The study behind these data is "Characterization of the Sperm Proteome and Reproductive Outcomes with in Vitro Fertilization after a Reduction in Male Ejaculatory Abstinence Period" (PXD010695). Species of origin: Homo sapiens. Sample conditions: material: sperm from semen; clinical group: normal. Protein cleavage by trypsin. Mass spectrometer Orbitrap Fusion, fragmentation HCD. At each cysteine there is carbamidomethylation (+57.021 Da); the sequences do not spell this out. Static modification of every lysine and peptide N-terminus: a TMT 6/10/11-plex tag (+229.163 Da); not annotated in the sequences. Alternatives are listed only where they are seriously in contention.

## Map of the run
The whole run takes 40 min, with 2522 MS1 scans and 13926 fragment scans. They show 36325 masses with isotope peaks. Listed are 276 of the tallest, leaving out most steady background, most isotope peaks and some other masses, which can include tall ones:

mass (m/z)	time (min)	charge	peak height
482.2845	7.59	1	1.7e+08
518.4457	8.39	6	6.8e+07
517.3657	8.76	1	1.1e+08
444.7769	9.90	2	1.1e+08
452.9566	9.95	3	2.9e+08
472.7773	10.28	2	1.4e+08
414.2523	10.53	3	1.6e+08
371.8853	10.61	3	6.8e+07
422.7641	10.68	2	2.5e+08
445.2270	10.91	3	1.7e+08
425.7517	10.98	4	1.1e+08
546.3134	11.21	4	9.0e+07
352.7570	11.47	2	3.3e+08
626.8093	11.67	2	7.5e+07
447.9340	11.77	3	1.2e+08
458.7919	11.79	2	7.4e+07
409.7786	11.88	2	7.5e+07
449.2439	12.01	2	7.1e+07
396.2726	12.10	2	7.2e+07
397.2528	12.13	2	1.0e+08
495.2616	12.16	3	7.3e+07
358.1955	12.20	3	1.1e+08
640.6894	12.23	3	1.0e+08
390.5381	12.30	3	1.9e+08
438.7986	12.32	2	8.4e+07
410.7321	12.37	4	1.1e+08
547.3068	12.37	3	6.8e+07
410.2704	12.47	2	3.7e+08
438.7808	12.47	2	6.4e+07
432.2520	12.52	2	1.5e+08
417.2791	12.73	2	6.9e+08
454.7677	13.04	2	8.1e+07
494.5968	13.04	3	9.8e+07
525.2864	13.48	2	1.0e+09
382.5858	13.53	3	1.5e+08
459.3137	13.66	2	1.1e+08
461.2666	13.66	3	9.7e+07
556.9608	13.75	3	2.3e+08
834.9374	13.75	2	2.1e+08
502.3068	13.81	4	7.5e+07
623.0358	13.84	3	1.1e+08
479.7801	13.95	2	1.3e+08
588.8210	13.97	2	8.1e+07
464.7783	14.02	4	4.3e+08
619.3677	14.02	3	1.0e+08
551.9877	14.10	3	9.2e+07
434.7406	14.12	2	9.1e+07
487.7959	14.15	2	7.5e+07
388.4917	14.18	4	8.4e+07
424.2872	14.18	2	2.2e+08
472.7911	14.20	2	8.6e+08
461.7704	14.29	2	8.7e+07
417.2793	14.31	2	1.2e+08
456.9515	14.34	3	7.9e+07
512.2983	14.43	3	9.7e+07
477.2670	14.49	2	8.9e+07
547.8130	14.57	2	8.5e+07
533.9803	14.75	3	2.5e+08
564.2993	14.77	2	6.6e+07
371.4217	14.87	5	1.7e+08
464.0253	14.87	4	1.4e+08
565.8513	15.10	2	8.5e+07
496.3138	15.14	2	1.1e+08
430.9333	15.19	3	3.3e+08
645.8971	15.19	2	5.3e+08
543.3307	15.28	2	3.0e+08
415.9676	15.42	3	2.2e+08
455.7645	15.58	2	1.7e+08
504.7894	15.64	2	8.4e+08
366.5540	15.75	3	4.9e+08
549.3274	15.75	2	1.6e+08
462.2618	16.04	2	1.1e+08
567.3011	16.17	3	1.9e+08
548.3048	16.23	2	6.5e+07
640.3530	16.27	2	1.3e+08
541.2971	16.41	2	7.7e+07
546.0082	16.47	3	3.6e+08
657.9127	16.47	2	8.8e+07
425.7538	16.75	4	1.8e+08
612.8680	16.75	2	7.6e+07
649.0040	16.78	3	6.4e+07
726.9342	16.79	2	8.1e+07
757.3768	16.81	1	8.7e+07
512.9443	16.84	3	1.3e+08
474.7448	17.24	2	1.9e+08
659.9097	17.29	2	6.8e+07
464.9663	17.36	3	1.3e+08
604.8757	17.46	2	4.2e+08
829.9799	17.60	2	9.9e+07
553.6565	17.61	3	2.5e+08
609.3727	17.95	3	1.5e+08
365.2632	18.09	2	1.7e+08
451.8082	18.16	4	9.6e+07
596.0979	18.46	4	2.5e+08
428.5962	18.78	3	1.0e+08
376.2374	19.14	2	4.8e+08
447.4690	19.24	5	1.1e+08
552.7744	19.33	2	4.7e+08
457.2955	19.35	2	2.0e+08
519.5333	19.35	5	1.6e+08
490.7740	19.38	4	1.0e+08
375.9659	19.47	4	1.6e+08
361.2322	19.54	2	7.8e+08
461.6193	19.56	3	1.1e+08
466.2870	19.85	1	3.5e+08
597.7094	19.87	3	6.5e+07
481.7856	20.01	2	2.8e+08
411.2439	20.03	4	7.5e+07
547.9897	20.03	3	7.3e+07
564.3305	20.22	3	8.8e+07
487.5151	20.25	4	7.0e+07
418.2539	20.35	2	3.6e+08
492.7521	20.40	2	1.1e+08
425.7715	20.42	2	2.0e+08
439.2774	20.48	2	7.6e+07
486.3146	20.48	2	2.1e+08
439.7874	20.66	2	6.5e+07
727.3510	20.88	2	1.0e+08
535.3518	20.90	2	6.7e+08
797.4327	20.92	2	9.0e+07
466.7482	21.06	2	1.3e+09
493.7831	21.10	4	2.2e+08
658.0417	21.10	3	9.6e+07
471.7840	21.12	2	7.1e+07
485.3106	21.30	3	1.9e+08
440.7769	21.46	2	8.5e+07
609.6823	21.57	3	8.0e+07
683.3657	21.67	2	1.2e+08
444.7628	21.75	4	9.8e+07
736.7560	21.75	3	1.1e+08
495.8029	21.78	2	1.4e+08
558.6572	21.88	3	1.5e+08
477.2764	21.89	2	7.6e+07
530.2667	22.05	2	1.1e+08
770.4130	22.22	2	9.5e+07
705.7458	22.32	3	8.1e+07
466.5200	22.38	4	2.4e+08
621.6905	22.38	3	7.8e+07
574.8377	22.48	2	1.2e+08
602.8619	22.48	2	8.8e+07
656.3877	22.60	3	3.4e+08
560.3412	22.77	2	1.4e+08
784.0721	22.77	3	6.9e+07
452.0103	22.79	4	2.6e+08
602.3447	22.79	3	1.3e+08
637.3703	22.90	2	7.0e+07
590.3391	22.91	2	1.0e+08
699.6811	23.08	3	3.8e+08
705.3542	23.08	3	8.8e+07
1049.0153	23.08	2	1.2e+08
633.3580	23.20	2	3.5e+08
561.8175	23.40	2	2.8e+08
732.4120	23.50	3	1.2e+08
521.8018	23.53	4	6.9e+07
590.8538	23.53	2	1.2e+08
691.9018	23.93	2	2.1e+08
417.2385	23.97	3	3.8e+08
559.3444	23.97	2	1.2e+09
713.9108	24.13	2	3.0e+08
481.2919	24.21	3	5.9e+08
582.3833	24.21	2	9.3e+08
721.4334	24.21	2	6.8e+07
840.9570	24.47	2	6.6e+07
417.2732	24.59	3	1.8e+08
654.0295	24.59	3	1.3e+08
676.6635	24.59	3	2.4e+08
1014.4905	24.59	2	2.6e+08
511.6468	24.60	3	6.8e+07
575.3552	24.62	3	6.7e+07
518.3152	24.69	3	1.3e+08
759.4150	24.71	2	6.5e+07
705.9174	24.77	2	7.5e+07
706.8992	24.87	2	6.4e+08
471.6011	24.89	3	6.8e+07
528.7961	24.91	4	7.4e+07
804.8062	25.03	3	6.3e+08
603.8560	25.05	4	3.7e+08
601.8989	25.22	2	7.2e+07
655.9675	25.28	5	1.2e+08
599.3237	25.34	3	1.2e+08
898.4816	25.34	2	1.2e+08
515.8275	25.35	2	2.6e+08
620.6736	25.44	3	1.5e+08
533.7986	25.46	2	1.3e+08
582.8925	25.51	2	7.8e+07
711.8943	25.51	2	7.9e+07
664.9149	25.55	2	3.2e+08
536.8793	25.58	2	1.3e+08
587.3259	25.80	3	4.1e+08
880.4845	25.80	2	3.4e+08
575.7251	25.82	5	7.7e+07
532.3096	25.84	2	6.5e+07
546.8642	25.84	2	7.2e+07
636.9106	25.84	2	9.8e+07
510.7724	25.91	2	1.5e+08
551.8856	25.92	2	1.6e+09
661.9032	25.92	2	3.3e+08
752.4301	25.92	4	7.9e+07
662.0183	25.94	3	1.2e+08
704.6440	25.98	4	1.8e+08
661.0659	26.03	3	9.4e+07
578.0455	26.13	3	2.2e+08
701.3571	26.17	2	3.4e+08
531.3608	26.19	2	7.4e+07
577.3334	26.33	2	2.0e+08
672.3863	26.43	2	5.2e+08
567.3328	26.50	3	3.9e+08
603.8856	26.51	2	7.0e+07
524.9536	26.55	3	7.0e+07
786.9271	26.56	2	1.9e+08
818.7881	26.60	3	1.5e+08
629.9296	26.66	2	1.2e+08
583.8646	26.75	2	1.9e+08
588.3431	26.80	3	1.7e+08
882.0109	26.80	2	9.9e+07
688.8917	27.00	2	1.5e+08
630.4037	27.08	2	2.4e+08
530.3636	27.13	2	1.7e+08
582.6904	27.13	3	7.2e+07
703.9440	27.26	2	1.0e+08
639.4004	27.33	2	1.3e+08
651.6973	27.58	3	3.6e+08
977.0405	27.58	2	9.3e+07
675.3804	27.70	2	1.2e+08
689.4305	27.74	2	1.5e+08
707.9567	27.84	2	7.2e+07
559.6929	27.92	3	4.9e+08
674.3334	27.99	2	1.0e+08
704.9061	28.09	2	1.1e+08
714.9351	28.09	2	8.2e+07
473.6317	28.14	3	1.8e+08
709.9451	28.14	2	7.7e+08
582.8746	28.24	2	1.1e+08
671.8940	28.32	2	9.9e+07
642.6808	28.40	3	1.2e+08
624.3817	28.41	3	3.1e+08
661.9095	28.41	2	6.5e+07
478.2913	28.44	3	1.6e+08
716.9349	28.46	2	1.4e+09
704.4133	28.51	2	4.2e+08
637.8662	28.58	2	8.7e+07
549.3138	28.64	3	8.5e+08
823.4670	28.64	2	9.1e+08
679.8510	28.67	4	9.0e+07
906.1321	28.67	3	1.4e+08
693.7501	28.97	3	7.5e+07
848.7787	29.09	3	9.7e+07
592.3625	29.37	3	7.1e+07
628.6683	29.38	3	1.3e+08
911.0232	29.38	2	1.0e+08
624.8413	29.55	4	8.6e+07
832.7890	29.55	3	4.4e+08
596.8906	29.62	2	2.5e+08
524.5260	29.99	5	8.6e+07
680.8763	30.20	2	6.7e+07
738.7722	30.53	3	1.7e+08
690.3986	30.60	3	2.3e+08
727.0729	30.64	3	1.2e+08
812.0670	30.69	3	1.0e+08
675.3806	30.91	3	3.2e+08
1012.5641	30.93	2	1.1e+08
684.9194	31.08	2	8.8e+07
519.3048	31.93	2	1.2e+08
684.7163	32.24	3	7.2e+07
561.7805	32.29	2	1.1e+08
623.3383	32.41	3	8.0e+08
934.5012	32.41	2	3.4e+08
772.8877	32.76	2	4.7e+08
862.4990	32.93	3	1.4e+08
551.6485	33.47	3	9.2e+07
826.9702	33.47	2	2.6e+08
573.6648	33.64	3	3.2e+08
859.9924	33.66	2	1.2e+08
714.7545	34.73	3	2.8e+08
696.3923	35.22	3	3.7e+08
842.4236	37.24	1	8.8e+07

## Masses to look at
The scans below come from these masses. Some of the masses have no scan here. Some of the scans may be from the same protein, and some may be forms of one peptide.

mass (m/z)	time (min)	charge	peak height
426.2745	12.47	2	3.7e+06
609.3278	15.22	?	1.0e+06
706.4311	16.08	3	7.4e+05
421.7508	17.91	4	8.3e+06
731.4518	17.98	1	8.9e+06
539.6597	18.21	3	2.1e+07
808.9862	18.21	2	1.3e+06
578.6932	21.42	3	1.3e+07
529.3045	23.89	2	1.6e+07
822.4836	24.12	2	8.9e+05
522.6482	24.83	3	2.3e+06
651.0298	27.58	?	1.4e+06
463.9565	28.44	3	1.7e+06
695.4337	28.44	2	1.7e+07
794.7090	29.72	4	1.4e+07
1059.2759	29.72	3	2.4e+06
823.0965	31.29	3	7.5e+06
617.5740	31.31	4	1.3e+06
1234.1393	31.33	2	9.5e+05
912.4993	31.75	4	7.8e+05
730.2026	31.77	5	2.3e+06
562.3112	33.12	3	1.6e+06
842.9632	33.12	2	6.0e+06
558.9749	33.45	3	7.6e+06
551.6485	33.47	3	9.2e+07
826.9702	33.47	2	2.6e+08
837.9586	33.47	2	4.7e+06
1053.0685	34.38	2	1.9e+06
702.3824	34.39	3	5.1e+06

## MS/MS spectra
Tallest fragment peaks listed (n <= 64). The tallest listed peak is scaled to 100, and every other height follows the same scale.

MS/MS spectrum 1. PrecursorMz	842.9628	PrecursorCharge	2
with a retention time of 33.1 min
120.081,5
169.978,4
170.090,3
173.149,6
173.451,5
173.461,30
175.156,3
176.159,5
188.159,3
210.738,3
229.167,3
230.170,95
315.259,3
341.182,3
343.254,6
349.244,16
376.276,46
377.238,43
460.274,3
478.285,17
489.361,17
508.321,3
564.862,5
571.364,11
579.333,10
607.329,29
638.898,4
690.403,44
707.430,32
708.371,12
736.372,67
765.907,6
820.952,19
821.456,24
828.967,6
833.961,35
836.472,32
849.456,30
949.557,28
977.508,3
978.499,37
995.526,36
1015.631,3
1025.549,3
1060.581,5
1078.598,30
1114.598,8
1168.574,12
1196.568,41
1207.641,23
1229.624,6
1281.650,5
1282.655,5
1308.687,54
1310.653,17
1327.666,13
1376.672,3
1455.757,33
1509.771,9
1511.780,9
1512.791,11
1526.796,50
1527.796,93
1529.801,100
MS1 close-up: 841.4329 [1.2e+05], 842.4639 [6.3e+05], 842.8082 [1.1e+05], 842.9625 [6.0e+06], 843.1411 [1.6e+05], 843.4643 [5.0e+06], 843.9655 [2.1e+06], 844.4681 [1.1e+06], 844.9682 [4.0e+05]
Possible identities:
1. FTEEIEW[Dioxidation]LK | 90%
Protein: Ropporin-1B (ROPN1B, Q9BZX4) (or a close relative)
Fragment ions: 120.081 = F immonium, 230.170 = tag ion, 349.244 = a1, 376.276 = y1, 377.238 = b1, 460.274 = b2-H2O, 478.285 = b2, 489.361 = y2, 579.333 = a3, 607.329 = b3, 690.403 = y3-NH3, 707.430 = y3, 736.372 = b4, 821.456 = a5, 833.961 = prec-H2O 2+, 836.472 = y4, 849.456 = b5, 949.557 = y5, 978.499 = b6, 1060.581 = y6-H2O, 1078.598 = y6, 1168.574 = a7, 1196.568 = b7, 1207.641 = y7, 1308.687 = y8

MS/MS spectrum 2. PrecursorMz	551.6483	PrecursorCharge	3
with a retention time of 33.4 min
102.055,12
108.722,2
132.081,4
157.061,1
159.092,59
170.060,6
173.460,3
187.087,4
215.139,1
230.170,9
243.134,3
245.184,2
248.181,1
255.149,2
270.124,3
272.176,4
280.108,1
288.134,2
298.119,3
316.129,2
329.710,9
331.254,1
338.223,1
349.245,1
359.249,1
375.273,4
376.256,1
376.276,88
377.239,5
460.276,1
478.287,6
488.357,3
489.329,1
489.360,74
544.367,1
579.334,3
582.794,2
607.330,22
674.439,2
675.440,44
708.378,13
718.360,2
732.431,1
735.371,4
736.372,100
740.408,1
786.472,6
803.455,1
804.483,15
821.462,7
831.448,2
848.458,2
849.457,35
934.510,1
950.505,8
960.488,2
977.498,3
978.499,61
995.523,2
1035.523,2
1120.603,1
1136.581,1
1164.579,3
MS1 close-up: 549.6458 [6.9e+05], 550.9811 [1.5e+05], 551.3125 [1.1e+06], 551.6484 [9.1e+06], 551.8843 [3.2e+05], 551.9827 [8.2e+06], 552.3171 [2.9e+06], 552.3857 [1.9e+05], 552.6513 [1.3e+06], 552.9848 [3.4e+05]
Relative to scan 1, this peptide measures about 31.99 Da lighter. The peaks in common include scan 1's b1, b2, b3, b4, b5, b6, y1 and y2. Shifted by that mass: scan 1's b7 to 1164.579, y3 to 675.440, y4 to 804.483.
Possible identities:
1. FTEEIEWLK | 99%
Protein: Ropporin-1B (ROPN1B, Q9BZX4) (or a close relative)
Fragment ions: 102.055 = E immonium, 159.092 = W immonium, 215.139 = internal EI-CO, 230.170 = tag ion, 243.134 = internal EI, 245.184 = y2 2+, 288.134 = internal EW-CO, 298.119 = internal EW-H2O, 316.129 = internal EW, 329.710 = y3-NH3 2+, 338.223 = y3 2+, 349.245 = a1, 359.249 = y1-NH3, 376.276 = y1, 377.239 = b1, 460.276 = b2-H2O, 478.287 = b2, 489.360 = y2, 579.334 = a3, 607.330 = b3, 675.440 = y3, 708.378 = a4, 718.360 = b4-H2O, 736.372 = b4, 786.472 = y4-H2O, 804.483 = y4, 821.462 = a5, 831.448 = b5-H2O, 849.457 = b5, 950.505 = a6, 960.488 = b6-H2O, 978.499 = b6, 1136.581 = a7, 1164.579 = b7

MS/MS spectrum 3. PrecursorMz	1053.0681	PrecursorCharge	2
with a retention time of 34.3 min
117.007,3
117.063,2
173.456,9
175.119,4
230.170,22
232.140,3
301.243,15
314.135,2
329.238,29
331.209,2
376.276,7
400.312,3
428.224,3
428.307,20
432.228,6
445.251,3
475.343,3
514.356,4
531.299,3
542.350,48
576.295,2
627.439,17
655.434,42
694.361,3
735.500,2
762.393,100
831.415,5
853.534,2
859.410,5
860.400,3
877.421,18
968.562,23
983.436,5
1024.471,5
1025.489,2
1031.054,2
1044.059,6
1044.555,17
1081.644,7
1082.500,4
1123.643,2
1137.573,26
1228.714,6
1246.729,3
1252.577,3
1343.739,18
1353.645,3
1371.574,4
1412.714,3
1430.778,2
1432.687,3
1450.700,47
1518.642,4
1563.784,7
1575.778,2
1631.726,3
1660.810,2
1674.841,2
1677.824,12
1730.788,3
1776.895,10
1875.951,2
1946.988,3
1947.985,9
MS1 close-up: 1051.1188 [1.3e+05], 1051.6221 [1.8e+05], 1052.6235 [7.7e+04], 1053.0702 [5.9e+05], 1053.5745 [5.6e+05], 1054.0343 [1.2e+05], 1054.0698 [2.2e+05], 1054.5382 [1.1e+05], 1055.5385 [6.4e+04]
Possible identities:
1. VVNLPTDLFN[Deamidated]SVMNVGR | 99%
Protein: Ropporin-1B (ROPN1B, Q9BZX4) (or a close relative)
Fragment ions: 175.119 = y1, 230.170 = tag ion, 232.140 = y2, 301.243 = a1, 314.135 = internal PTD, 329.238 = b1, 331.209 = y3, 400.312 = a2, 428.224 = y4-NH3, 428.307 = b2, 445.251 = y4, 514.356 = a3, 542.350 = b3, 576.295 = y5, 627.439 = a4, 655.434 = b4, 762.393 = y7, 853.534 = b6, 859.410 = y8-H2O, 860.400 = y8-NH3, 877.421 = y8, 968.562 = b7, 1044.059 = prec-H2O 2+, 1044.555 = prec-NH3 2+, 1081.644 = b8, 1137.573 = y10, 1228.714 = b9, 1343.739 = b10, 1353.645 = y12, 1430.778 = b11, 1432.687 = y13-H2O, 1450.700 = y13, 1563.784 = y14, 1660.810 = y15-NH3, 1677.824 = y15, 1776.895 = y16

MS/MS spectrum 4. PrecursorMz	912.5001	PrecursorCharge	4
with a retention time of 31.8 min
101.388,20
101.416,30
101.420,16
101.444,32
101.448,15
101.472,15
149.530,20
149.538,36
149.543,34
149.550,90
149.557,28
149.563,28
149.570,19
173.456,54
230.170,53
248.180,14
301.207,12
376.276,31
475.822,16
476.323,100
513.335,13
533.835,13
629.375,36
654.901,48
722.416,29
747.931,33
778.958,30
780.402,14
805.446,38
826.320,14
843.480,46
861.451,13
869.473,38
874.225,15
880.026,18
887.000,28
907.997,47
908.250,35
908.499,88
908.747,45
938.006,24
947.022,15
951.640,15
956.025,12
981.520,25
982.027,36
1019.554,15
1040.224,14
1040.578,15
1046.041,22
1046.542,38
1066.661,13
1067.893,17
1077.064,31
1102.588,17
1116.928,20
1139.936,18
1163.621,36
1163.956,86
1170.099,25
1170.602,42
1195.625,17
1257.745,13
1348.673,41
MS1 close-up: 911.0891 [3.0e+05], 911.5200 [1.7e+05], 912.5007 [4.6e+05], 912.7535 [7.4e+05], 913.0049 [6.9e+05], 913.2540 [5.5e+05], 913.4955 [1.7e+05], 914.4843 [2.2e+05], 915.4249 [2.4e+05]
Possible identities:
1. AVEEKIEWLESHQDADIEDFKAK | 99%
Protein: Endoplasmic reticulum chaperone BiP (HSPA5, P11021)
Fragment ions: 230.170 = tag ion, 301.207 = b1, 376.276 = y1, 476.323 = y4 2+, 533.835 = y5 2+, 629.375 = b7 2+, 654.901 = y7 2+, 722.416 = b8 2+, 747.931 = y9 2+, 778.958 = b9 2+, 780.402 = b16 3+, 805.446 = y10 2+, 843.480 = b10 2+, 869.473 = y11 2+, 887.000 = b11 2+, 907.997 = prec-H2O 4+, 908.250 = prec-NH3 4+, 908.499 = prec-NH3 4+ 13C, 908.747 = prec-NH3 4+ 13C2, 938.006 = y12 2+, 951.640 = y4, 981.520 = y13 2+, 982.027 = y13 2+ 13C, 1019.554 = b13 2+, 1040.224 = y20 3+, 1046.041 = y14 2+, 1046.542 = y14 2+ 13C, 1066.661 = y5, 1077.064 = b14 2+, 1102.588 = y15 2+, 1170.099 = b16 2+, 1170.602 = b16 2+ 13C, 1195.625 = y16 2+, 1257.745 = b7, 1348.673 = b19 2+

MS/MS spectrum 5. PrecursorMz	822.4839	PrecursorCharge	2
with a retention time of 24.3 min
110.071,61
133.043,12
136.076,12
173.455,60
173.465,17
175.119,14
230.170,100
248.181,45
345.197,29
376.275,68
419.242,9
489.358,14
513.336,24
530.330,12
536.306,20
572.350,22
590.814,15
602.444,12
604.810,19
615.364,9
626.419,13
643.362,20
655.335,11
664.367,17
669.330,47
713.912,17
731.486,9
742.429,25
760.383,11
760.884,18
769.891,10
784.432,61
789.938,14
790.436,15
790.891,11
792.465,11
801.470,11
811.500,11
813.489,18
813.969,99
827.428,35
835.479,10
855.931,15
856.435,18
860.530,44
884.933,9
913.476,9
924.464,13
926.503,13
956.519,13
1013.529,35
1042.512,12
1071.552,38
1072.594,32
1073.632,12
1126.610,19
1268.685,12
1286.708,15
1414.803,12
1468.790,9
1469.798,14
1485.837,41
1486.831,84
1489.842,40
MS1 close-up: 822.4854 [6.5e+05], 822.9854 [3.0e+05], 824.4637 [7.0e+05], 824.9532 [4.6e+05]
Possible identities:
1. WRPDEEILK | 99%
Protein: RNA-binding protein RO60 (RO60, P10155)
Fragment ions: 230.170 = tag ion, 376.275 = y1, 489.358 = y2, 572.350 = b2, 602.444 = y3, 731.486 = y4, 784.432 = b4, 813.969 = prec-NH3 2+, 860.530 = y5, 913.476 = b5, 1042.512 = b6, 1268.685 = b8

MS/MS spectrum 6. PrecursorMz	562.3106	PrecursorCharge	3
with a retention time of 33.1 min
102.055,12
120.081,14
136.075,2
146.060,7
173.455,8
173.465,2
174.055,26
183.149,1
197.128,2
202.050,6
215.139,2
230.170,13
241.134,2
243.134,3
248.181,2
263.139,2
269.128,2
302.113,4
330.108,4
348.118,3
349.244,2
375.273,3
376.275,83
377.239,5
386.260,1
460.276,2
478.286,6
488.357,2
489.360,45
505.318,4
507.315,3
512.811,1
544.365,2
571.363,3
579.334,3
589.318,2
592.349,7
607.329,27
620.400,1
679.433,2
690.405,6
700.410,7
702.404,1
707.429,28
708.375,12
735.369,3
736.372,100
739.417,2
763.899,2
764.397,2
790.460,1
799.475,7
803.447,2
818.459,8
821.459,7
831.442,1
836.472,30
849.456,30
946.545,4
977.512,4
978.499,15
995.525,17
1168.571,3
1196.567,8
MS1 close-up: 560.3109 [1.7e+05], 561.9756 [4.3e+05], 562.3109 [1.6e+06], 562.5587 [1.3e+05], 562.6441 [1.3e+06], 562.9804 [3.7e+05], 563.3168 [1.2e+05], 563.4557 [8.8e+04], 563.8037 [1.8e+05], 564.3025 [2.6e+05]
The same neutral mass as scan 1, at another charge and at about the same time. Recurring here: that scan's b4, b5, b6, b7, y1, y2, y3 and y4.
Possible identities:
1. FTEEIEW[Dioxidation]LK | 90%
Protein: Ropporin-1B (ROPN1B, Q9BZX4) (or a close relative)
Fragment ions: 102.055 = E immonium, 120.081 = F immonium, 215.139 = internal EI-CO, 230.170 = tag ion, 243.134 = internal EI, 330.108 = internal EW[Dioxidation]-H2O, 348.118 = internal EW[Dioxidation], 349.244 = a1, 376.275 = y1, 377.239 = b1, 460.276 = b2-H2O, 478.286 = b2, 489.360 = y2, 579.334 = a3, 589.318 = b3-H2O, 607.329 = b3, 690.405 = y3-NH3, 707.429 = y3, 708.375 = a4, 736.372 = b4, 818.459 = y4-H2O, 821.459 = a5, 831.442 = b5-H2O, 836.472 = y4, 849.456 = b5, 978.499 = b6, 1168.571 = a7, 1196.567 = b7

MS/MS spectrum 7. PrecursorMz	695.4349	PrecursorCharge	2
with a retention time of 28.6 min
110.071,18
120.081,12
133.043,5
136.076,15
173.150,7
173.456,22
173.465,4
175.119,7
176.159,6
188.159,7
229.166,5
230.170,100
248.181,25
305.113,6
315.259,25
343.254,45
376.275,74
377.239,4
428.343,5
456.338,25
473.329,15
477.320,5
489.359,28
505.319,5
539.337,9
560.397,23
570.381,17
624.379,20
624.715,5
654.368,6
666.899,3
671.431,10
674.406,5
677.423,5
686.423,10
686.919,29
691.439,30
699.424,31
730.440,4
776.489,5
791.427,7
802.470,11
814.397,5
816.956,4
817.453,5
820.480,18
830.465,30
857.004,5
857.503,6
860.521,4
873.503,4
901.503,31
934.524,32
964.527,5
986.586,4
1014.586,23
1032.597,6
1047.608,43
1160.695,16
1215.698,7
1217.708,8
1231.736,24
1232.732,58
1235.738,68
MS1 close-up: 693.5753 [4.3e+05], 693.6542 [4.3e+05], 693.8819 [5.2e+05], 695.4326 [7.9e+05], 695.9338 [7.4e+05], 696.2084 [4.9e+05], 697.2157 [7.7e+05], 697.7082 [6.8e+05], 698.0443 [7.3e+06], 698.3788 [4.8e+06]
Possible identities:
1. LLNEMAIK | 99%
Protein: Isoform 24 of CKLF-like MARVEL transmembrane domain-containing protein 1 (CMTM1, Q8IZ96-17)
Fragment ions: 230.170 = tag ion, 315.259 = a1, 343.254 = b1, 376.275 = y1, 428.343 = a2, 456.338 = b2, 489.359 = y2, 560.397 = y3, 570.381 = b3, 671.431 = a4, 674.406 = y4-NH3, 686.423 = prec-H2O 2+, 686.919 = prec-NH3 2+, 691.439 = y4, 699.424 = b4, 802.470 = y5-H2O, 820.480 = y5, 830.465 = b5, 873.503 = a6, 901.503 = b6, 934.524 = y6, 986.586 = a7, 1014.586 = b7, 1047.608 = y7

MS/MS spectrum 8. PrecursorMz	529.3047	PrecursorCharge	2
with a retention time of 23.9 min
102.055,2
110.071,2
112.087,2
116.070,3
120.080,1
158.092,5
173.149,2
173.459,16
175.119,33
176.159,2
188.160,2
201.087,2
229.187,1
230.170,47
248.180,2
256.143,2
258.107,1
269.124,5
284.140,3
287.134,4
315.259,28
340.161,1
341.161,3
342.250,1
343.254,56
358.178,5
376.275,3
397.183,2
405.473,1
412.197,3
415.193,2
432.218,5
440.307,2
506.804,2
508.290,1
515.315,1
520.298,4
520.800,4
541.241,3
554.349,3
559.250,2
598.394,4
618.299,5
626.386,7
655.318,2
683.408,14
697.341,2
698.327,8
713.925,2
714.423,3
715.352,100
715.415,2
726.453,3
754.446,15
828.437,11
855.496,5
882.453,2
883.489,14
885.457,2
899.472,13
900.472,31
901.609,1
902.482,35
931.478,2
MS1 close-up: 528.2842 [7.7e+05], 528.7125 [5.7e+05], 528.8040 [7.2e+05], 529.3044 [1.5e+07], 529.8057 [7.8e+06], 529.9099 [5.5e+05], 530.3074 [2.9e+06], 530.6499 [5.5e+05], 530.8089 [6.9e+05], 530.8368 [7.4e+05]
Possible identities:
1. LPWGAER | 99%
Protein: Sperm-associated microtubule inner protein 4 (SPMIP4, Q8N865)
Fragment ions: 102.055 = E immonium, 112.087 = R-NH3 immonium, 158.092 = y1-NH3, 175.119 = y1, 201.087 = internal AE, 230.170 = tag ion, 256.143 = internal PW-CO, 258.107 = internal GAE, 284.140 = internal PW, 287.134 = y2-NH3, 315.259 = a1, 341.161 = internal PWG, 343.254 = b1, 358.178 = y6 2+, 412.197 = internal PWGA, 415.193 = y4-NH3, 432.218 = y4, 440.307 = b2, 520.298 = prec-H2O 2+, 520.800 = prec-H2O 2+ 13C, 541.241 = internal PWGAE, 598.394 = a3, 618.299 = y5, 626.386 = b3, 683.408 = b4, 697.341 = y6-H2O, 698.327 = y6-NH3, 715.352 = y6, 726.453 = a5, 754.446 = b5, 855.496 = a6, 883.489 = b6

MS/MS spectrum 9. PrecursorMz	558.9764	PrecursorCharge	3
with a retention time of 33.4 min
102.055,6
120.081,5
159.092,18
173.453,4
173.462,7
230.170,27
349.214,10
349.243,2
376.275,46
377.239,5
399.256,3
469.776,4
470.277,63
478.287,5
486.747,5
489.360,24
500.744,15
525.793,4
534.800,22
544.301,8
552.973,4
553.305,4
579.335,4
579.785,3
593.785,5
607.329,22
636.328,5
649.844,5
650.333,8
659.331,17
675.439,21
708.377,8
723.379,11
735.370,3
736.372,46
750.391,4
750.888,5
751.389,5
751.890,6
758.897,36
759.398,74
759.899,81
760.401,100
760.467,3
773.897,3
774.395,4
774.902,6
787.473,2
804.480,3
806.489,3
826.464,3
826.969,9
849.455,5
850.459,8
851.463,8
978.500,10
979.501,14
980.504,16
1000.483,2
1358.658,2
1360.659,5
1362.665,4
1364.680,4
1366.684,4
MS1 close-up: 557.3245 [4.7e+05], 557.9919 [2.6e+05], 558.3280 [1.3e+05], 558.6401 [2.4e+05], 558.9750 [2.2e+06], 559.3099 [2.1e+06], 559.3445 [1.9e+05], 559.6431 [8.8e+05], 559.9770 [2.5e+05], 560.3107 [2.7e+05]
Against scan 2, this peptide measures about 21.98 Da heavier. The peaks in common include that scan's b1, b2, b3, b4, b5, y1, y2 and y3. Shifted by that mass: scan 2's b6 to 1000.483, y4 to 826.464.
Possible identities:
1. FTEEIEWLK and a sodium ion in place of a proton (+21.982 Da), position not fixed by the fragments | 90%
Protein: Ropporin-1B (ROPN1B, Q9BZX4) (or a close relative)
Fragment ions: 102.055 = E immonium, 120.081 = F immonium, 159.092 = W immonium, 230.170 = tag ion, 349.243 = a1, 376.275 = y1, 377.239 = b1, 470.277 = y5 2+, 478.287 = b2, 489.360 = y2, 525.793 = y6-H2O 2+, 534.800 = y6 2+, 552.973 = prec-H2O 3+, 553.305 = prec-NH3 3+, 579.335 = a3, 607.329 = b3, 649.844 = y8 2+, 675.439 = y3, 708.377 = a4, 736.372 = b4, 826.464 = y4, 849.455 = b5, 1000.483 = b6

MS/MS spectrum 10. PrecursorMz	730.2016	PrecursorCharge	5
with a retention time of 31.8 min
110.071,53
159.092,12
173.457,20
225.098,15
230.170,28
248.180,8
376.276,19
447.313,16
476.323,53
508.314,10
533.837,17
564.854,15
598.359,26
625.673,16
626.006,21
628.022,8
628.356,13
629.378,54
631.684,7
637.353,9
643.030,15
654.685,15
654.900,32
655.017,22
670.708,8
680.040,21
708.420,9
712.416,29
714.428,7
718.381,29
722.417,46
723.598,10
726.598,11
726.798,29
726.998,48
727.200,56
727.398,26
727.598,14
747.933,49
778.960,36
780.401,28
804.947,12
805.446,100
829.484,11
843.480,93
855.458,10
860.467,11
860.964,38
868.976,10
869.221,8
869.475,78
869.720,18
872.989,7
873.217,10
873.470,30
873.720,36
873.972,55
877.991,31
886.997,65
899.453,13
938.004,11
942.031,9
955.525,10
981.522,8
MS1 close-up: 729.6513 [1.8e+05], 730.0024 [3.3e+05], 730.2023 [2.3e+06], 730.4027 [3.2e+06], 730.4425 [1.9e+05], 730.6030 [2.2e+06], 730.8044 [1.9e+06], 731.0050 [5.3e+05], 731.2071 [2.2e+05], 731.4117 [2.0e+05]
The same neutral mass as scan 4, in a different charge state and at about the same time. Shared peaks include scan 4's y4 2+, y5 2+, y7 2+, y9 2+, y10 2+, y11 2+, y12 2+ and y13 2+.
Possible identities:
1. AVEEKIEWLESHQDADIEDFKAK | 99%
Protein: Endoplasmic reticulum chaperone BiP (HSPA5, P11021)
Fragment ions: 110.071 = H immonium, 159.092 = W immonium, 225.098 = internal SH, 230.170 = tag ion, 376.276 = y1, 447.313 = y2, 476.323 = y4 2+, 508.314 = b5 2+, 533.837 = y5 2+, 564.854 = b6 2+, 598.359 = y6 2+, 625.673 = y12 3+, 626.006 = y12 3+ 13C, 629.378 = b7 2+, 637.353 = b12 3+, 654.685 = y13 3+, 654.900 = y7 2+, 655.017 = y13 3+ 13C, 680.040 = b13 3+, 712.416 = y8 2+, 718.381 = b14 3+, 722.417 = b8 2+, 726.598 = prec-H2O 5+, 726.798 = prec-NH3 5+, 726.998 = prec-NH3 5+ 13C, 727.200 = prec-NH3 5+ 13C2, 727.398 = prec-NH3 5+ 13C3, 747.933 = y9 2+, 778.960 = b9 2+, 780.401 = b16 3+, 805.446 = y10 2+, 843.480 = b10 2+, 860.467 = y11-H2O 2+, 860.964 = y11-NH3 2+, 869.475 = y11 2+, 877.991 = b11-H2O 2+, 886.997 = b11 2+, 899.453 = b19 3+, 938.004 = y12 2+, 955.525 = b12 2+, 981.522 = y13 2+

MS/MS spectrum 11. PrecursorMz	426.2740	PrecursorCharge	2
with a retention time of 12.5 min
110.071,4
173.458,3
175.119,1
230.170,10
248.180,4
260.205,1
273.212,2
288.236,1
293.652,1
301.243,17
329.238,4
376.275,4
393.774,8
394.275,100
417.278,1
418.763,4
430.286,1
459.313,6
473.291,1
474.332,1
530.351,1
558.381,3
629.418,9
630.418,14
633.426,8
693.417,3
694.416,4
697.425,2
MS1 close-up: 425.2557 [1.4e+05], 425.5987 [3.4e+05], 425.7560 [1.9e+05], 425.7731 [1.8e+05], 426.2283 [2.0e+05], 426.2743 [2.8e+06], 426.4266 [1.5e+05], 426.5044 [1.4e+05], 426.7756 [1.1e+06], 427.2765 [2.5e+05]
Possible identities: unknown

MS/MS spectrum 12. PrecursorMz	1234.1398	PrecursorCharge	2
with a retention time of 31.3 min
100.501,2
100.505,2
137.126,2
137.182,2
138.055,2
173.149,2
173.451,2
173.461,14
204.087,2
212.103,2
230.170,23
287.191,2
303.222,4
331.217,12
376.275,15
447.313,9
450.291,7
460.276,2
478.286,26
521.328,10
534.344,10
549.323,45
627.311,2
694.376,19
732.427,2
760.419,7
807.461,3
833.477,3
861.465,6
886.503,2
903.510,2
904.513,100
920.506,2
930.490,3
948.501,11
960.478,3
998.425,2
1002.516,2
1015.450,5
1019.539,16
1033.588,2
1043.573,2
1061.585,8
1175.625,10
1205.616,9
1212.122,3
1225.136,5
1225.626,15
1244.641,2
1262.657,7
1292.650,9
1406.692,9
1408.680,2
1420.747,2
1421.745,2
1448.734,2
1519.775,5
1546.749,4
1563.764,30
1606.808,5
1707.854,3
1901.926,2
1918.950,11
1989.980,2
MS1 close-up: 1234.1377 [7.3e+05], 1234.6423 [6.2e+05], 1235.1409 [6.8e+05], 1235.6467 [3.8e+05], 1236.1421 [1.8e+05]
Possible identities:
1. TFAPNTSLNSWDPICSAK | 99%
Protein: Sperm-associated microtubule inner protein 4 (SPMIP4, Q8N865)
Fragment ions: 212.103 = internal PN, 230.170 = tag ion, 303.222 = a1, 331.217 = b1, 376.275 = y1, 447.313 = y2, 450.291 = a2, 460.276 = b2-H2O, 478.286 = b2, 521.328 = a3, 534.344 = y3, 549.323 = b3, 627.311 = internal PNTSLN, 694.376 = y4, 732.427 = a5, 760.419 = b5, 807.461 = y5, 833.477 = a6, 861.465 = b6, 886.503 = y6-H2O, 904.513 = y6, 920.506 = a7, 930.490 = b7-H2O, 948.501 = b7, 1002.516 = y7-NH3, 1019.539 = y7, 1033.588 = a8, 1043.573 = b8-H2O, 1061.585 = b8, 1175.625 = b9, 1205.616 = y8, 1225.136 = prec-H2O 2+, 1225.626 = prec-NH3 2+, 1244.641 = b10-H2O, 1262.657 = b10, 1292.650 = y9, 1406.692 = y10, 1420.747 = a11, 1421.745 = a11 13C, 1448.734 = b11, 1519.775 = y11, 1546.749 = b12-NH3, 1563.764 = b12, 1606.808 = y12, 1707.854 = y13, 1901.926 = y15-NH3, 1918.950 = y15, 1989.980 = y16

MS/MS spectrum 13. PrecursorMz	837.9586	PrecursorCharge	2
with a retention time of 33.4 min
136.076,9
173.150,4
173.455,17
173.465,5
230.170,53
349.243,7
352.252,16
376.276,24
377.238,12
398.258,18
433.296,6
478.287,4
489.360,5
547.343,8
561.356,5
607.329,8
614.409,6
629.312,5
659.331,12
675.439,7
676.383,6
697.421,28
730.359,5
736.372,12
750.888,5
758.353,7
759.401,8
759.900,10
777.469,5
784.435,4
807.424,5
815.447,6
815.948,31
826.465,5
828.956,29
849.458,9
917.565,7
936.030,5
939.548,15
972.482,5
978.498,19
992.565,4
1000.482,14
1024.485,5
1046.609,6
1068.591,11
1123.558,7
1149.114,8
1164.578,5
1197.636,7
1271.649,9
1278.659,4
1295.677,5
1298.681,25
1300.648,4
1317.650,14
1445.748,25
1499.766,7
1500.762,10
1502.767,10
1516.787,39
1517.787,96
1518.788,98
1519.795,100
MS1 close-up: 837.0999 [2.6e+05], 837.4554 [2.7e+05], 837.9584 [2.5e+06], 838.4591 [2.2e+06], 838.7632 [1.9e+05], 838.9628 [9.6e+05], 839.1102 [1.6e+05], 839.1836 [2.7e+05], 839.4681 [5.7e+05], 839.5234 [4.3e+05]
Same neutral mass as scan 9, in a different charge state and at about the same time. The peaks in common include that scan's b3, b4, b5, b6, y1, y2, y3 and y4.
Possible identities:
1. FTEEIEWLK with a sodium ion in place of a proton (+21.982 Da) (unlocalised) | 90%
Protein: Ropporin-1B (ROPN1B, Q9BZX4) (or a close relative)
Fragment ions: 230.170 = tag ion, 349.243 = a1, 376.276 = y1, 377.238 = b1, 478.287 = b2, 489.360 = y2, 607.329 = b3, 675.439 = y3, 736.372 = b4, 826.465 = y4, 828.956 = prec-H2O 2+, 849.458 = b5, 939.548 = y5, 972.482 = a6, 1000.482 = b6, 1068.591 = y6, 1197.636 = y7, 1298.681 = y8

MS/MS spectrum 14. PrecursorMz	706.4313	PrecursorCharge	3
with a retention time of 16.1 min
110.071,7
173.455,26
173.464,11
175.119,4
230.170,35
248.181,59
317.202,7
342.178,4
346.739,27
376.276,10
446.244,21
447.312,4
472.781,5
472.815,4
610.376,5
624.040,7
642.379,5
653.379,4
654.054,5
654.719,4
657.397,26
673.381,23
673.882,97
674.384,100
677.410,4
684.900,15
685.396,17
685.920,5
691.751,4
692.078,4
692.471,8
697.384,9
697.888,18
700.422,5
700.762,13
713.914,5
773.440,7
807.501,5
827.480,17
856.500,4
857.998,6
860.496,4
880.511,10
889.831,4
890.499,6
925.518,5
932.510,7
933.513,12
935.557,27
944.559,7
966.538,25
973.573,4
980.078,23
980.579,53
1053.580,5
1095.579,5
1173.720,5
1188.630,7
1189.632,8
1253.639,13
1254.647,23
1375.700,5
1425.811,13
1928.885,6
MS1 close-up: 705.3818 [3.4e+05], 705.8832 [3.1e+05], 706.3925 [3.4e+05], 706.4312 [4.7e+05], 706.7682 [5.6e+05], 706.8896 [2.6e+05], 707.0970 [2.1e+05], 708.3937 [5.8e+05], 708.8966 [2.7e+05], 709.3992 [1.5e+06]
Possible identities: unknown

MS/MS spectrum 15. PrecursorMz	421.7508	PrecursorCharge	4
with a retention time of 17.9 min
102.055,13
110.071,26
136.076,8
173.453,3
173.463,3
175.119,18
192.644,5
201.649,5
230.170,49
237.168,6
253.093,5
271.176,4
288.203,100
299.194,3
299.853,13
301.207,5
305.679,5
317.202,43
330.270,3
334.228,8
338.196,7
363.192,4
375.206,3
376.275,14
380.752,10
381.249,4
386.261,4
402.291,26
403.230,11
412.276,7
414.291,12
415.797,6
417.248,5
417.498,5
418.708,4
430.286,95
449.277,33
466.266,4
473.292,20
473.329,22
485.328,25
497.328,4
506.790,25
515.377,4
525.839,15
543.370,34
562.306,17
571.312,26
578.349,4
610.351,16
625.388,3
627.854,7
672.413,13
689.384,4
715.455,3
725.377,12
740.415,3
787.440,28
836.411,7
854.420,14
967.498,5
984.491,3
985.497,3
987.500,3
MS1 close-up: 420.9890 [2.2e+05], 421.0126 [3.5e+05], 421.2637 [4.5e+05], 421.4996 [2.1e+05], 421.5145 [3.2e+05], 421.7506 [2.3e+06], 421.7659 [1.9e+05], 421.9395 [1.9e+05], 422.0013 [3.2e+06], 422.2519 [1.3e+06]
Possible identities:
1. SILEDHKDLR | 99%
Protein: Sperm-associated microtubule inner protein 4 (SPMIP4, Q8N865)
Fragment ions: 102.055 = E immonium, 110.071 = H immonium, 175.119 = y1, 230.170 = tag ion, 253.093 = internal DH, 271.176 = y2-NH3, 288.203 = y2, 299.853 = y5 3+, 317.202 = b1, 338.196 = y6 3+, 380.752 = y4 2+, 402.291 = a2, 403.230 = y3, 412.276 = b2-H2O, 417.248 = prec-H2O 4+, 417.498 = prec-NH3 4+, 430.286 = b2, 449.277 = y5 2+, 466.266 = b8 3+, 473.292 = internal KD, 506.790 = y6 2+, 515.377 = a3, 543.370 = b3, 562.306 = y7-H2O 2+, 571.312 = y7 2+, 610.351 = internal DHK, 627.854 = y8 2+, 672.413 = b4, 725.377 = internal DHKD, 787.440 = b5

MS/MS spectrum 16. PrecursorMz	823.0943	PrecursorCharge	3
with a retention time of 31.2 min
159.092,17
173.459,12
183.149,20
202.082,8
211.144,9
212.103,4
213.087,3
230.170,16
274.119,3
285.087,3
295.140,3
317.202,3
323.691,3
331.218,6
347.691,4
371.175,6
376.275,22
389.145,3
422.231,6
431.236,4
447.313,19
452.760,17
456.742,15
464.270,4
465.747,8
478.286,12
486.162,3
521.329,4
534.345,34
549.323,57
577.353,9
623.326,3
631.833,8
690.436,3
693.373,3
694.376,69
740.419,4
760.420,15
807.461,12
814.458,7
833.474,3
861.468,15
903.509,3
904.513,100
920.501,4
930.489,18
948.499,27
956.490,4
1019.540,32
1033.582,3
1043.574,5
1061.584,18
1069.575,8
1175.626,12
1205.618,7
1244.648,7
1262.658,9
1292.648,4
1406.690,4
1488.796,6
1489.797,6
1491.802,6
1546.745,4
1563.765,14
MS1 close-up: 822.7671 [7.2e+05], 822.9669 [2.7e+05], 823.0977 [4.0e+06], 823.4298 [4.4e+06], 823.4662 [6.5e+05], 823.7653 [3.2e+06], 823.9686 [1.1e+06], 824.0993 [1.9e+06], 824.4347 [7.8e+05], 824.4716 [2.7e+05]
The same neutral mass as scan 12, at another charge and at about the same time. Recurring here: scan 12's y3, y4, y5, y6, y7, y8, y9 and y10.
Possible identities:
1. TFAPNTSLNSWDPICSAK | 99%
Protein: Sperm-associated microtubule inner protein 4 (SPMIP4, Q8N865)
Fragment ions: 159.092 = W immonium, 183.149 = internal PI-CO, 202.082 = internal NS, 211.144 = internal PI, 212.103 = internal PN, 213.087 = internal DP, 230.170 = tag ion, 274.119 = internal SW, 331.218 = b1, 347.691 = y4 2+, 371.175 = internal PIC, 376.275 = y1, 389.145 = internal SWD, 447.313 = y2, 452.760 = y6 2+, 478.286 = b2, 521.329 = a3, 534.345 = y3, 549.323 = b3, 694.376 = y4, 760.420 = b5, 807.461 = y5, 833.474 = a6, 861.468 = b6, 904.513 = y6, 920.501 = a7, 930.489 = b7-H2O, 948.499 = b7, 1019.540 = y7, 1033.582 = a8, 1043.574 = b8-H2O, 1061.584 = b8, 1175.626 = b9, 1205.618 = y8, 1244.648 = b10-H2O, 1262.658 = b10, 1292.648 = y9, 1406.690 = y10, 1546.745 = b12-NH3, 1563.765 = b12
Probable co-eluting peptide: SFLYSELSNK/2 at m/z 823.47, with 464.270 = b2, 577.353 = b3, 690.436 = y4, 740.419 = b4, 956.490 = b6, 1069.575 = b7

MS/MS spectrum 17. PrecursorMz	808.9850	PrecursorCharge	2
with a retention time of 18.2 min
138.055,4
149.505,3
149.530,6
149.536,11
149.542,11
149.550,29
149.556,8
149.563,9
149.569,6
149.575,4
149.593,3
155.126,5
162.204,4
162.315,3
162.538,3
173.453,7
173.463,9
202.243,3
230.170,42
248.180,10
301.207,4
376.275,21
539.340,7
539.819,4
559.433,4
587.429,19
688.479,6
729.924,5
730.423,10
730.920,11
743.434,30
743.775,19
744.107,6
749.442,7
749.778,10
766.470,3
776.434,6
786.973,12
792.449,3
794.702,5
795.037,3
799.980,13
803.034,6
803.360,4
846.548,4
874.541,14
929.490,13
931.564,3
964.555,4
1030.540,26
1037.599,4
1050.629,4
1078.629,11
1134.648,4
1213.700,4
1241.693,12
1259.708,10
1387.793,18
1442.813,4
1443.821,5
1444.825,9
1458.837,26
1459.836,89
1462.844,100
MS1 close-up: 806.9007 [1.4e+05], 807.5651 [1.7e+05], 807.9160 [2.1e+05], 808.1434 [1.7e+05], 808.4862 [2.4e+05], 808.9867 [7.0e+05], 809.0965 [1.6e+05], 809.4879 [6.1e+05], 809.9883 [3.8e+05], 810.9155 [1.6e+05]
Possible identities:
1. KTGEGFYK | 99%
Protein: Hydroxyacyl-coenzyme A dehydrogenase, mitochondrial (HADH, Q16836)
Fragment ions: 230.170 = tag ion, 376.275 = y1, 539.340 = y2, 539.819 = b6 2+, 559.433 = a1, 587.429 = b1, 688.479 = b2, 743.434 = y4, 799.980 = prec-H2O 2+, 846.548 = a4, 874.541 = b4, 929.490 = y6, 931.564 = b5, 1030.540 = y7, 1050.629 = a6, 1078.629 = b6, 1213.700 = a7, 1241.693 = b7

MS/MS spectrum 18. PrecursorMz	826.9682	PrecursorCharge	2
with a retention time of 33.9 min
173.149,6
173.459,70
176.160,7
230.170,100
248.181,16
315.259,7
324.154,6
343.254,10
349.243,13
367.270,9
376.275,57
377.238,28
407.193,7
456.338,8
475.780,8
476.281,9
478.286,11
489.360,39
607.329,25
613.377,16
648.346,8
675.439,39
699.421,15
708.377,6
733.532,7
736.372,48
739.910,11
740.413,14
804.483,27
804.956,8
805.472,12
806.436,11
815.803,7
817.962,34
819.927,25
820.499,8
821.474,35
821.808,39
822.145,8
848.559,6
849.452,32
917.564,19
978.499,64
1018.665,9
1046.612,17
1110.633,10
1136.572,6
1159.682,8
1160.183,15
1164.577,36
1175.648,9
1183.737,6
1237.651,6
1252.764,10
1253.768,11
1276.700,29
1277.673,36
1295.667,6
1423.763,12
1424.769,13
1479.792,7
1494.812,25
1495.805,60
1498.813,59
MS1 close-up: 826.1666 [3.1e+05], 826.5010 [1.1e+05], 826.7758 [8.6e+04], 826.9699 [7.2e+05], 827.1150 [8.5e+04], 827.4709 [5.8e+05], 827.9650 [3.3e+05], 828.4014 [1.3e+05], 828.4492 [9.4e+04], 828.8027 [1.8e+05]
Same neutral mass as scan 2, in a different charge state. Shared peaks include that scan's b4, b5, b6, b7, y1, y2, y3 and y4.
Possible identities:
1. FTEEIEWLK | 99%
Protein: Ropporin-1B (ROPN1B, Q9BZX4) (or a close relative)
Fragment ions: 230.170 = tag ion, 349.243 = a1, 376.275 = y1, 377.238 = b1, 478.286 = b2, 489.360 = y2, 607.329 = b3, 675.439 = y3, 708.377 = a4, 736.372 = b4, 804.483 = y4, 817.962 = prec-H2O 2+, 849.452 = b5, 917.564 = y5, 978.499 = b6, 1046.612 = y6, 1164.577 = b7, 1175.648 = y7, 1276.700 = y8, 1277.673 = b8

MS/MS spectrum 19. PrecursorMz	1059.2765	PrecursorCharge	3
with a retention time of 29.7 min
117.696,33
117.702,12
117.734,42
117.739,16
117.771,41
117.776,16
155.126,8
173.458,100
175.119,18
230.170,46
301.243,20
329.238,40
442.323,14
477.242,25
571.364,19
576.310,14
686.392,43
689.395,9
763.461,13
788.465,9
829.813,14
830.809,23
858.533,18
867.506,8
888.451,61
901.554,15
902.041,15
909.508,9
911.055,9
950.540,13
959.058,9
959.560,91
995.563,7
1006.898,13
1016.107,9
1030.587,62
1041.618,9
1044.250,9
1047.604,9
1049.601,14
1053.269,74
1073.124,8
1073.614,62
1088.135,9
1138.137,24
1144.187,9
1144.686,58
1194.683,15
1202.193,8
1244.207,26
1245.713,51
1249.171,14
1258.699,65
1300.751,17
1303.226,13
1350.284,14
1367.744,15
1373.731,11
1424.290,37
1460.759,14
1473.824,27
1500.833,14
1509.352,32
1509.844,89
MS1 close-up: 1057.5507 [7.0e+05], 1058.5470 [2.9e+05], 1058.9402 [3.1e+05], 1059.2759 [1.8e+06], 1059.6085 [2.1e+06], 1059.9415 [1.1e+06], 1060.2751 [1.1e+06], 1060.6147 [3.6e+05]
Possible identities:
1. VLEDSDLKKSDIDEIVLVGGSTR | 99%
Protein: Endoplasmic reticulum chaperone BiP (HSPA5, P11021)
Fragment ions: 175.119 = y1, 230.170 = tag ion, 301.243 = a1, 329.238 = b1, 442.323 = b2, 477.242 = y5, 571.364 = b3, 576.310 = y6, 686.392 = b4, 689.395 = y7, 788.465 = y8, 858.533 = b9 2+, 888.451 = b6, 901.554 = y9, 902.041 = b10 2+, 909.508 = y15 2+, 959.560 = b11 2+, 1016.107 = b12 2+, 1030.587 = y10, 1053.269 = prec-H2O 3+, 1073.614 = b13 2+, 1088.135 = y16 2+, 1138.137 = b14 2+, 1144.686 = y17 2+, 1194.683 = b15 2+, 1202.193 = y18 2+, 1244.207 = b16 2+, 1245.713 = y19 2+, 1258.699 = y12, 1300.751 = b17 2+, 1303.226 = y20 2+, 1350.284 = b18 2+, 1367.744 = y21 2+, 1373.731 = y13, 1424.290 = y22 2+, 1460.759 = y14

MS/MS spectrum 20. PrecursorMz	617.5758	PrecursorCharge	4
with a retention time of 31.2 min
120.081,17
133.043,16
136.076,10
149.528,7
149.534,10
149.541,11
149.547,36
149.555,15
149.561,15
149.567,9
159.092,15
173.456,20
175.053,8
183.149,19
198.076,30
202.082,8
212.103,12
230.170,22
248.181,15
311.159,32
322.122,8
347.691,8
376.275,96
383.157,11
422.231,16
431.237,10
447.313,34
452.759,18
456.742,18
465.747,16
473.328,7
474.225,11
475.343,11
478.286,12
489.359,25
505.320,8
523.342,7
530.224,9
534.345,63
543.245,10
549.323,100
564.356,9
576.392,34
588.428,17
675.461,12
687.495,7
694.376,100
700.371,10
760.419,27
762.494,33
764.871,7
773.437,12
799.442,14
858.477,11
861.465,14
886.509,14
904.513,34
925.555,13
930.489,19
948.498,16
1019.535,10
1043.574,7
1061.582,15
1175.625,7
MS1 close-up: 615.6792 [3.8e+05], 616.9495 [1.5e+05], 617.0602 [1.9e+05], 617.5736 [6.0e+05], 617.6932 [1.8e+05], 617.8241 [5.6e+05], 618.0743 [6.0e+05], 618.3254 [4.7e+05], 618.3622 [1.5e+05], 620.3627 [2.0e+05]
The same neutral mass as scan 12, at another charge and at about the same time. Recurring here: that scan's b8, b9, y1, y2, y3, y4, y6 and y7.
Possible identities:
1. TFAPNTSLNSWDPICSAK | 99%
Protein: Sperm-associated microtubule inner protein 4 (SPMIP4, Q8N865)
Fragment ions: 120.081 = F immonium, 133.043 = C(cam) immonium, 159.092 = W immonium, 202.082 = internal NS, 212.103 = internal PN, 230.170 = tag ion, 347.691 = y4 2+, 376.275 = y1, 447.313 = y2, 452.759 = y6 2+, 478.286 = b2, 534.345 = y3, 549.323 = b3, 694.376 = y4, 760.419 = b5, 861.465 = b6, 886.509 = y6-H2O, 904.513 = y6, 930.489 = b7-H2O, 948.498 = b7, 1019.535 = y7, 1043.574 = b8-H2O, 1061.582 = b8, 1175.625 = b9

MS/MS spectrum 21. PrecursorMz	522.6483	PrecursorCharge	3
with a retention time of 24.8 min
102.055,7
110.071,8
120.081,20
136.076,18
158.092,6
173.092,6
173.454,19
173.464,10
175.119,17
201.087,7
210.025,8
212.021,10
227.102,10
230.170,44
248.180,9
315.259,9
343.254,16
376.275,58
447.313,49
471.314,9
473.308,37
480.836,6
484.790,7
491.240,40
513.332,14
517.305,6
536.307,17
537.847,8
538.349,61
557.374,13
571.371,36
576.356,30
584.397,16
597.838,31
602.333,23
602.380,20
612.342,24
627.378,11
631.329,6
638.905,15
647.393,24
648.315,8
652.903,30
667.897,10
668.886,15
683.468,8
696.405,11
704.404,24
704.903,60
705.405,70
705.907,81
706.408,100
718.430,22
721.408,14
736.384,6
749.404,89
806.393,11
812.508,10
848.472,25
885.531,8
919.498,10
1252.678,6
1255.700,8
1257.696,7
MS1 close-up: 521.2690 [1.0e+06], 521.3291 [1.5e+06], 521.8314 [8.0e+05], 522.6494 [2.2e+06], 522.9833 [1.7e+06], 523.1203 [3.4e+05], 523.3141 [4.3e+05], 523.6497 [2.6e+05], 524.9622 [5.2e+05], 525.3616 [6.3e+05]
Possible identities:
1. IFKIDQMGR | 99%
Protein: Growth hormone-inducible transmembrane protein (GHITM, Q9H3K2)
Fragment ions: 120.081 = F immonium, 158.092 = y1-NH3, 175.119 = y1, 230.170 = tag ion, 315.259 = a1, 343.254 = b1, 480.836 = b4 2+, 491.240 = y4, 538.349 = b5 2+, 602.380 = b6 2+, 612.342 = y8 2+, 667.897 = b7 2+, 696.405 = b8 2+

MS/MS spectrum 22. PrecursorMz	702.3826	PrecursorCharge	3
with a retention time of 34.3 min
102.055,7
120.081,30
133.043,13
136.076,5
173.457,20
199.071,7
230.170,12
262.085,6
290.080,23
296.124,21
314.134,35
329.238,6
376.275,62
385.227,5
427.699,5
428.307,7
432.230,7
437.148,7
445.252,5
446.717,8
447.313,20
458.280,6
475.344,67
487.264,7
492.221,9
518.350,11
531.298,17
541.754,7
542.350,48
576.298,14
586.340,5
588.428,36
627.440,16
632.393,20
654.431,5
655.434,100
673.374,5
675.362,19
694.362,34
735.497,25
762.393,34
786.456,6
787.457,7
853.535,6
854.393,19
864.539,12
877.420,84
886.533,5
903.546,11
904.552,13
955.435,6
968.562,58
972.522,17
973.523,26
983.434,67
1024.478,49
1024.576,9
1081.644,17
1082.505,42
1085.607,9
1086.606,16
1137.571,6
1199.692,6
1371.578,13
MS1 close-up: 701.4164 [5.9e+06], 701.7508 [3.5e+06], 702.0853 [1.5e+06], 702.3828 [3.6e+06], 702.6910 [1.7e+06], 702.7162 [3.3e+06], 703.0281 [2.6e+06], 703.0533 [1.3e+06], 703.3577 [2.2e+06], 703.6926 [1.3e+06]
The same neutral mass as scan 3, in a different charge state and at about the same time. The peaks in common include scan 3's b6, b7, b8, y4, y5, y7, y8 and y10.
Possible identities:
1. VVNLPTDLFN[Deamidated]SVMNVGR | 99%
Protein: Ropporin-1B (ROPN1B, Q9BZX4) (or a close relative)
Fragment ions: 120.081 = F immonium, 230.170 = tag ion, 296.124 = internal PTD-H2O, 314.134 = internal PTD, 329.238 = b1, 428.307 = b2, 445.252 = y4, 542.350 = b3, 576.298 = y5, 627.440 = a4, 655.434 = b4, 675.362 = y6, 762.393 = y7, 853.535 = b6, 877.420 = y8, 968.562 = b7, 1081.644 = b8, 1137.571 = y10

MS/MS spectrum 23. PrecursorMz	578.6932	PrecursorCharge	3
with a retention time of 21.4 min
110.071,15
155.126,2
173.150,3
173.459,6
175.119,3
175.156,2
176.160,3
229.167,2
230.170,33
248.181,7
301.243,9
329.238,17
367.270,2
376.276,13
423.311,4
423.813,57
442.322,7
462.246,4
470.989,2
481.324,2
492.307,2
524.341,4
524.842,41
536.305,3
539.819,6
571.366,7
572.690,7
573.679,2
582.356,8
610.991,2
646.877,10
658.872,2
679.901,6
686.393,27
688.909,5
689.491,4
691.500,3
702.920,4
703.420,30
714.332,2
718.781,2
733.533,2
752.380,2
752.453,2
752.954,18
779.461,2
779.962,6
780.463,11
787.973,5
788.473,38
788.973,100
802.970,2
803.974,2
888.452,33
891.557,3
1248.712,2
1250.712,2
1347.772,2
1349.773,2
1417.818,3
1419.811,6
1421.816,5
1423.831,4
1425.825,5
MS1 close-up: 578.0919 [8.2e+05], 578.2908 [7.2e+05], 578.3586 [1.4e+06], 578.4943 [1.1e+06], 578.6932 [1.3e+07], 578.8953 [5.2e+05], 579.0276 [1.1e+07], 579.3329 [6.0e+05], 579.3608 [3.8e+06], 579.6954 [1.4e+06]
Compared with scan 19, this peptide measures about 1441.75 Da lighter. Shared peaks include that scan's b1, b2, b3, b4 and b6. Shifted by that mass, divided by the ion's charge: scan 19's y16 2+ to 367.270 (y2 2+ here), y17 2+ to 423.813 (y3 2+ here), y18 2+ to 481.324 (y4 2+ here), y19 2+ to 524.842 (y5 2+ here), y20 2+ to 582.356 (y6 2+ here).
Possible identities:
1. VLEDSDLKK | 99%
Protein: Endoplasmic reticulum chaperone BiP (HSPA5, P11021)
Fragment ions: 230.170 = tag ion, 301.243 = a1, 329.238 = b1, 367.270 = y2 2+, 376.276 = y1, 423.813 = y3 2+, 442.322 = b2, 481.324 = y4 2+, 524.842 = y5 2+, 571.366 = b3, 572.690 = prec-H2O 3+, 582.356 = y6 2+, 646.877 = y7 2+, 679.901 = b8 2+, 686.393 = b4, 703.420 = y8 2+, 733.533 = y2, 888.452 = b6

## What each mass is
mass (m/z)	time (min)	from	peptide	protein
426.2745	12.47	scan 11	unassigned	-
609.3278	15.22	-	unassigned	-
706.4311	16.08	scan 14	unassigned	-
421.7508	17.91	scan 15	SILEDHKDLR	SPMIP4
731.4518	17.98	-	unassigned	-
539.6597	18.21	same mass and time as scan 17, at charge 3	KTGEGFYK	HADH
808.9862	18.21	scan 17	KTGEGFYK	HADH
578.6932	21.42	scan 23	VLEDSDLKK	HSPA5
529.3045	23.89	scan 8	LPWGAER	SPMIP4
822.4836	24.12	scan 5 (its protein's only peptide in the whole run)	WRPDEEILK	RO60 (rests on one peptide)
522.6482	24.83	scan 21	IFKIDQMGR	GHITM
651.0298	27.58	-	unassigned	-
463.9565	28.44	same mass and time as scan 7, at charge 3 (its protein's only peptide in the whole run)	LLNEMAIK	CMTM1 (rests on one peptide)
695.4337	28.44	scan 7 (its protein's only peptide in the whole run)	LLNEMAIK	CMTM1 (rests on one peptide)
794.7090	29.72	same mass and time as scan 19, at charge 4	VLEDSDLKKSDIDEIVLVGGSTR	HSPA5
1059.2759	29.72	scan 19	VLEDSDLKKSDIDEIVLVGGSTR	HSPA5
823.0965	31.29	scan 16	TFAPNTSLNSWDPICSAK	SPMIP4
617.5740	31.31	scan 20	TFAPNTSLNSWDPICSAK	SPMIP4
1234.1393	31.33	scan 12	TFAPNTSLNSWDPICSAK	SPMIP4
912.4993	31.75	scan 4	AVEEKIEWLESHQDADIEDFKAK	HSPA5
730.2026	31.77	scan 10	AVEEKIEWLESHQDADIEDFKAK	HSPA5
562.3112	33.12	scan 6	FTEEIEW[Dioxidation]LK	ROPN1B (or a close relative)
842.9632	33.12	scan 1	FTEEIEW[Dioxidation]LK	ROPN1B (or a close relative)
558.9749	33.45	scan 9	FTEEIEWLK + a sodium ion in place of a proton (+21.982 Da) (site open)	ROPN1B (or a close relative)
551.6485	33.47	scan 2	FTEEIEWLK	ROPN1B (or a close relative)
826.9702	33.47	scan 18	FTEEIEWLK	ROPN1B (or a close relative)
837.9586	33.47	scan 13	FTEEIEWLK with a sodium ion in place of a proton (+21.982 Da) (unlocalised)	ROPN1B (or a close relative)
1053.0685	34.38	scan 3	VVNLPTDLFN[Deamidated]SVMNVGR	ROPN1B (or a close relative)
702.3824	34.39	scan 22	VVNLPTDLFN[Deamidated]SVMNVGR	ROPN1B (or a close relative)

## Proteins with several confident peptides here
- Scans 1, 2, 3, 6, 9, 13, 18 and 22: 2 peptides of Ropporin-1B (ROPN1B, Q9BZX4). These scans cover residues 96-121 of its 212 residues. Each could also come from a close relative.
- Scans 4, 10, 19 and 23: 3 peptides of Endoplasmic reticulum chaperone BiP (HSPA5, P11021). These scans cover residues 345-367 and 597-619 of its 654 residues.
- Scans 8, 12, 15, 16 and 20: 3 peptides of Sperm-associated microtubule inner protein 4 (SPMIP4, Q8N865). These scans cover residues 58-64, 247-264 and 560-569 of its 590 residues.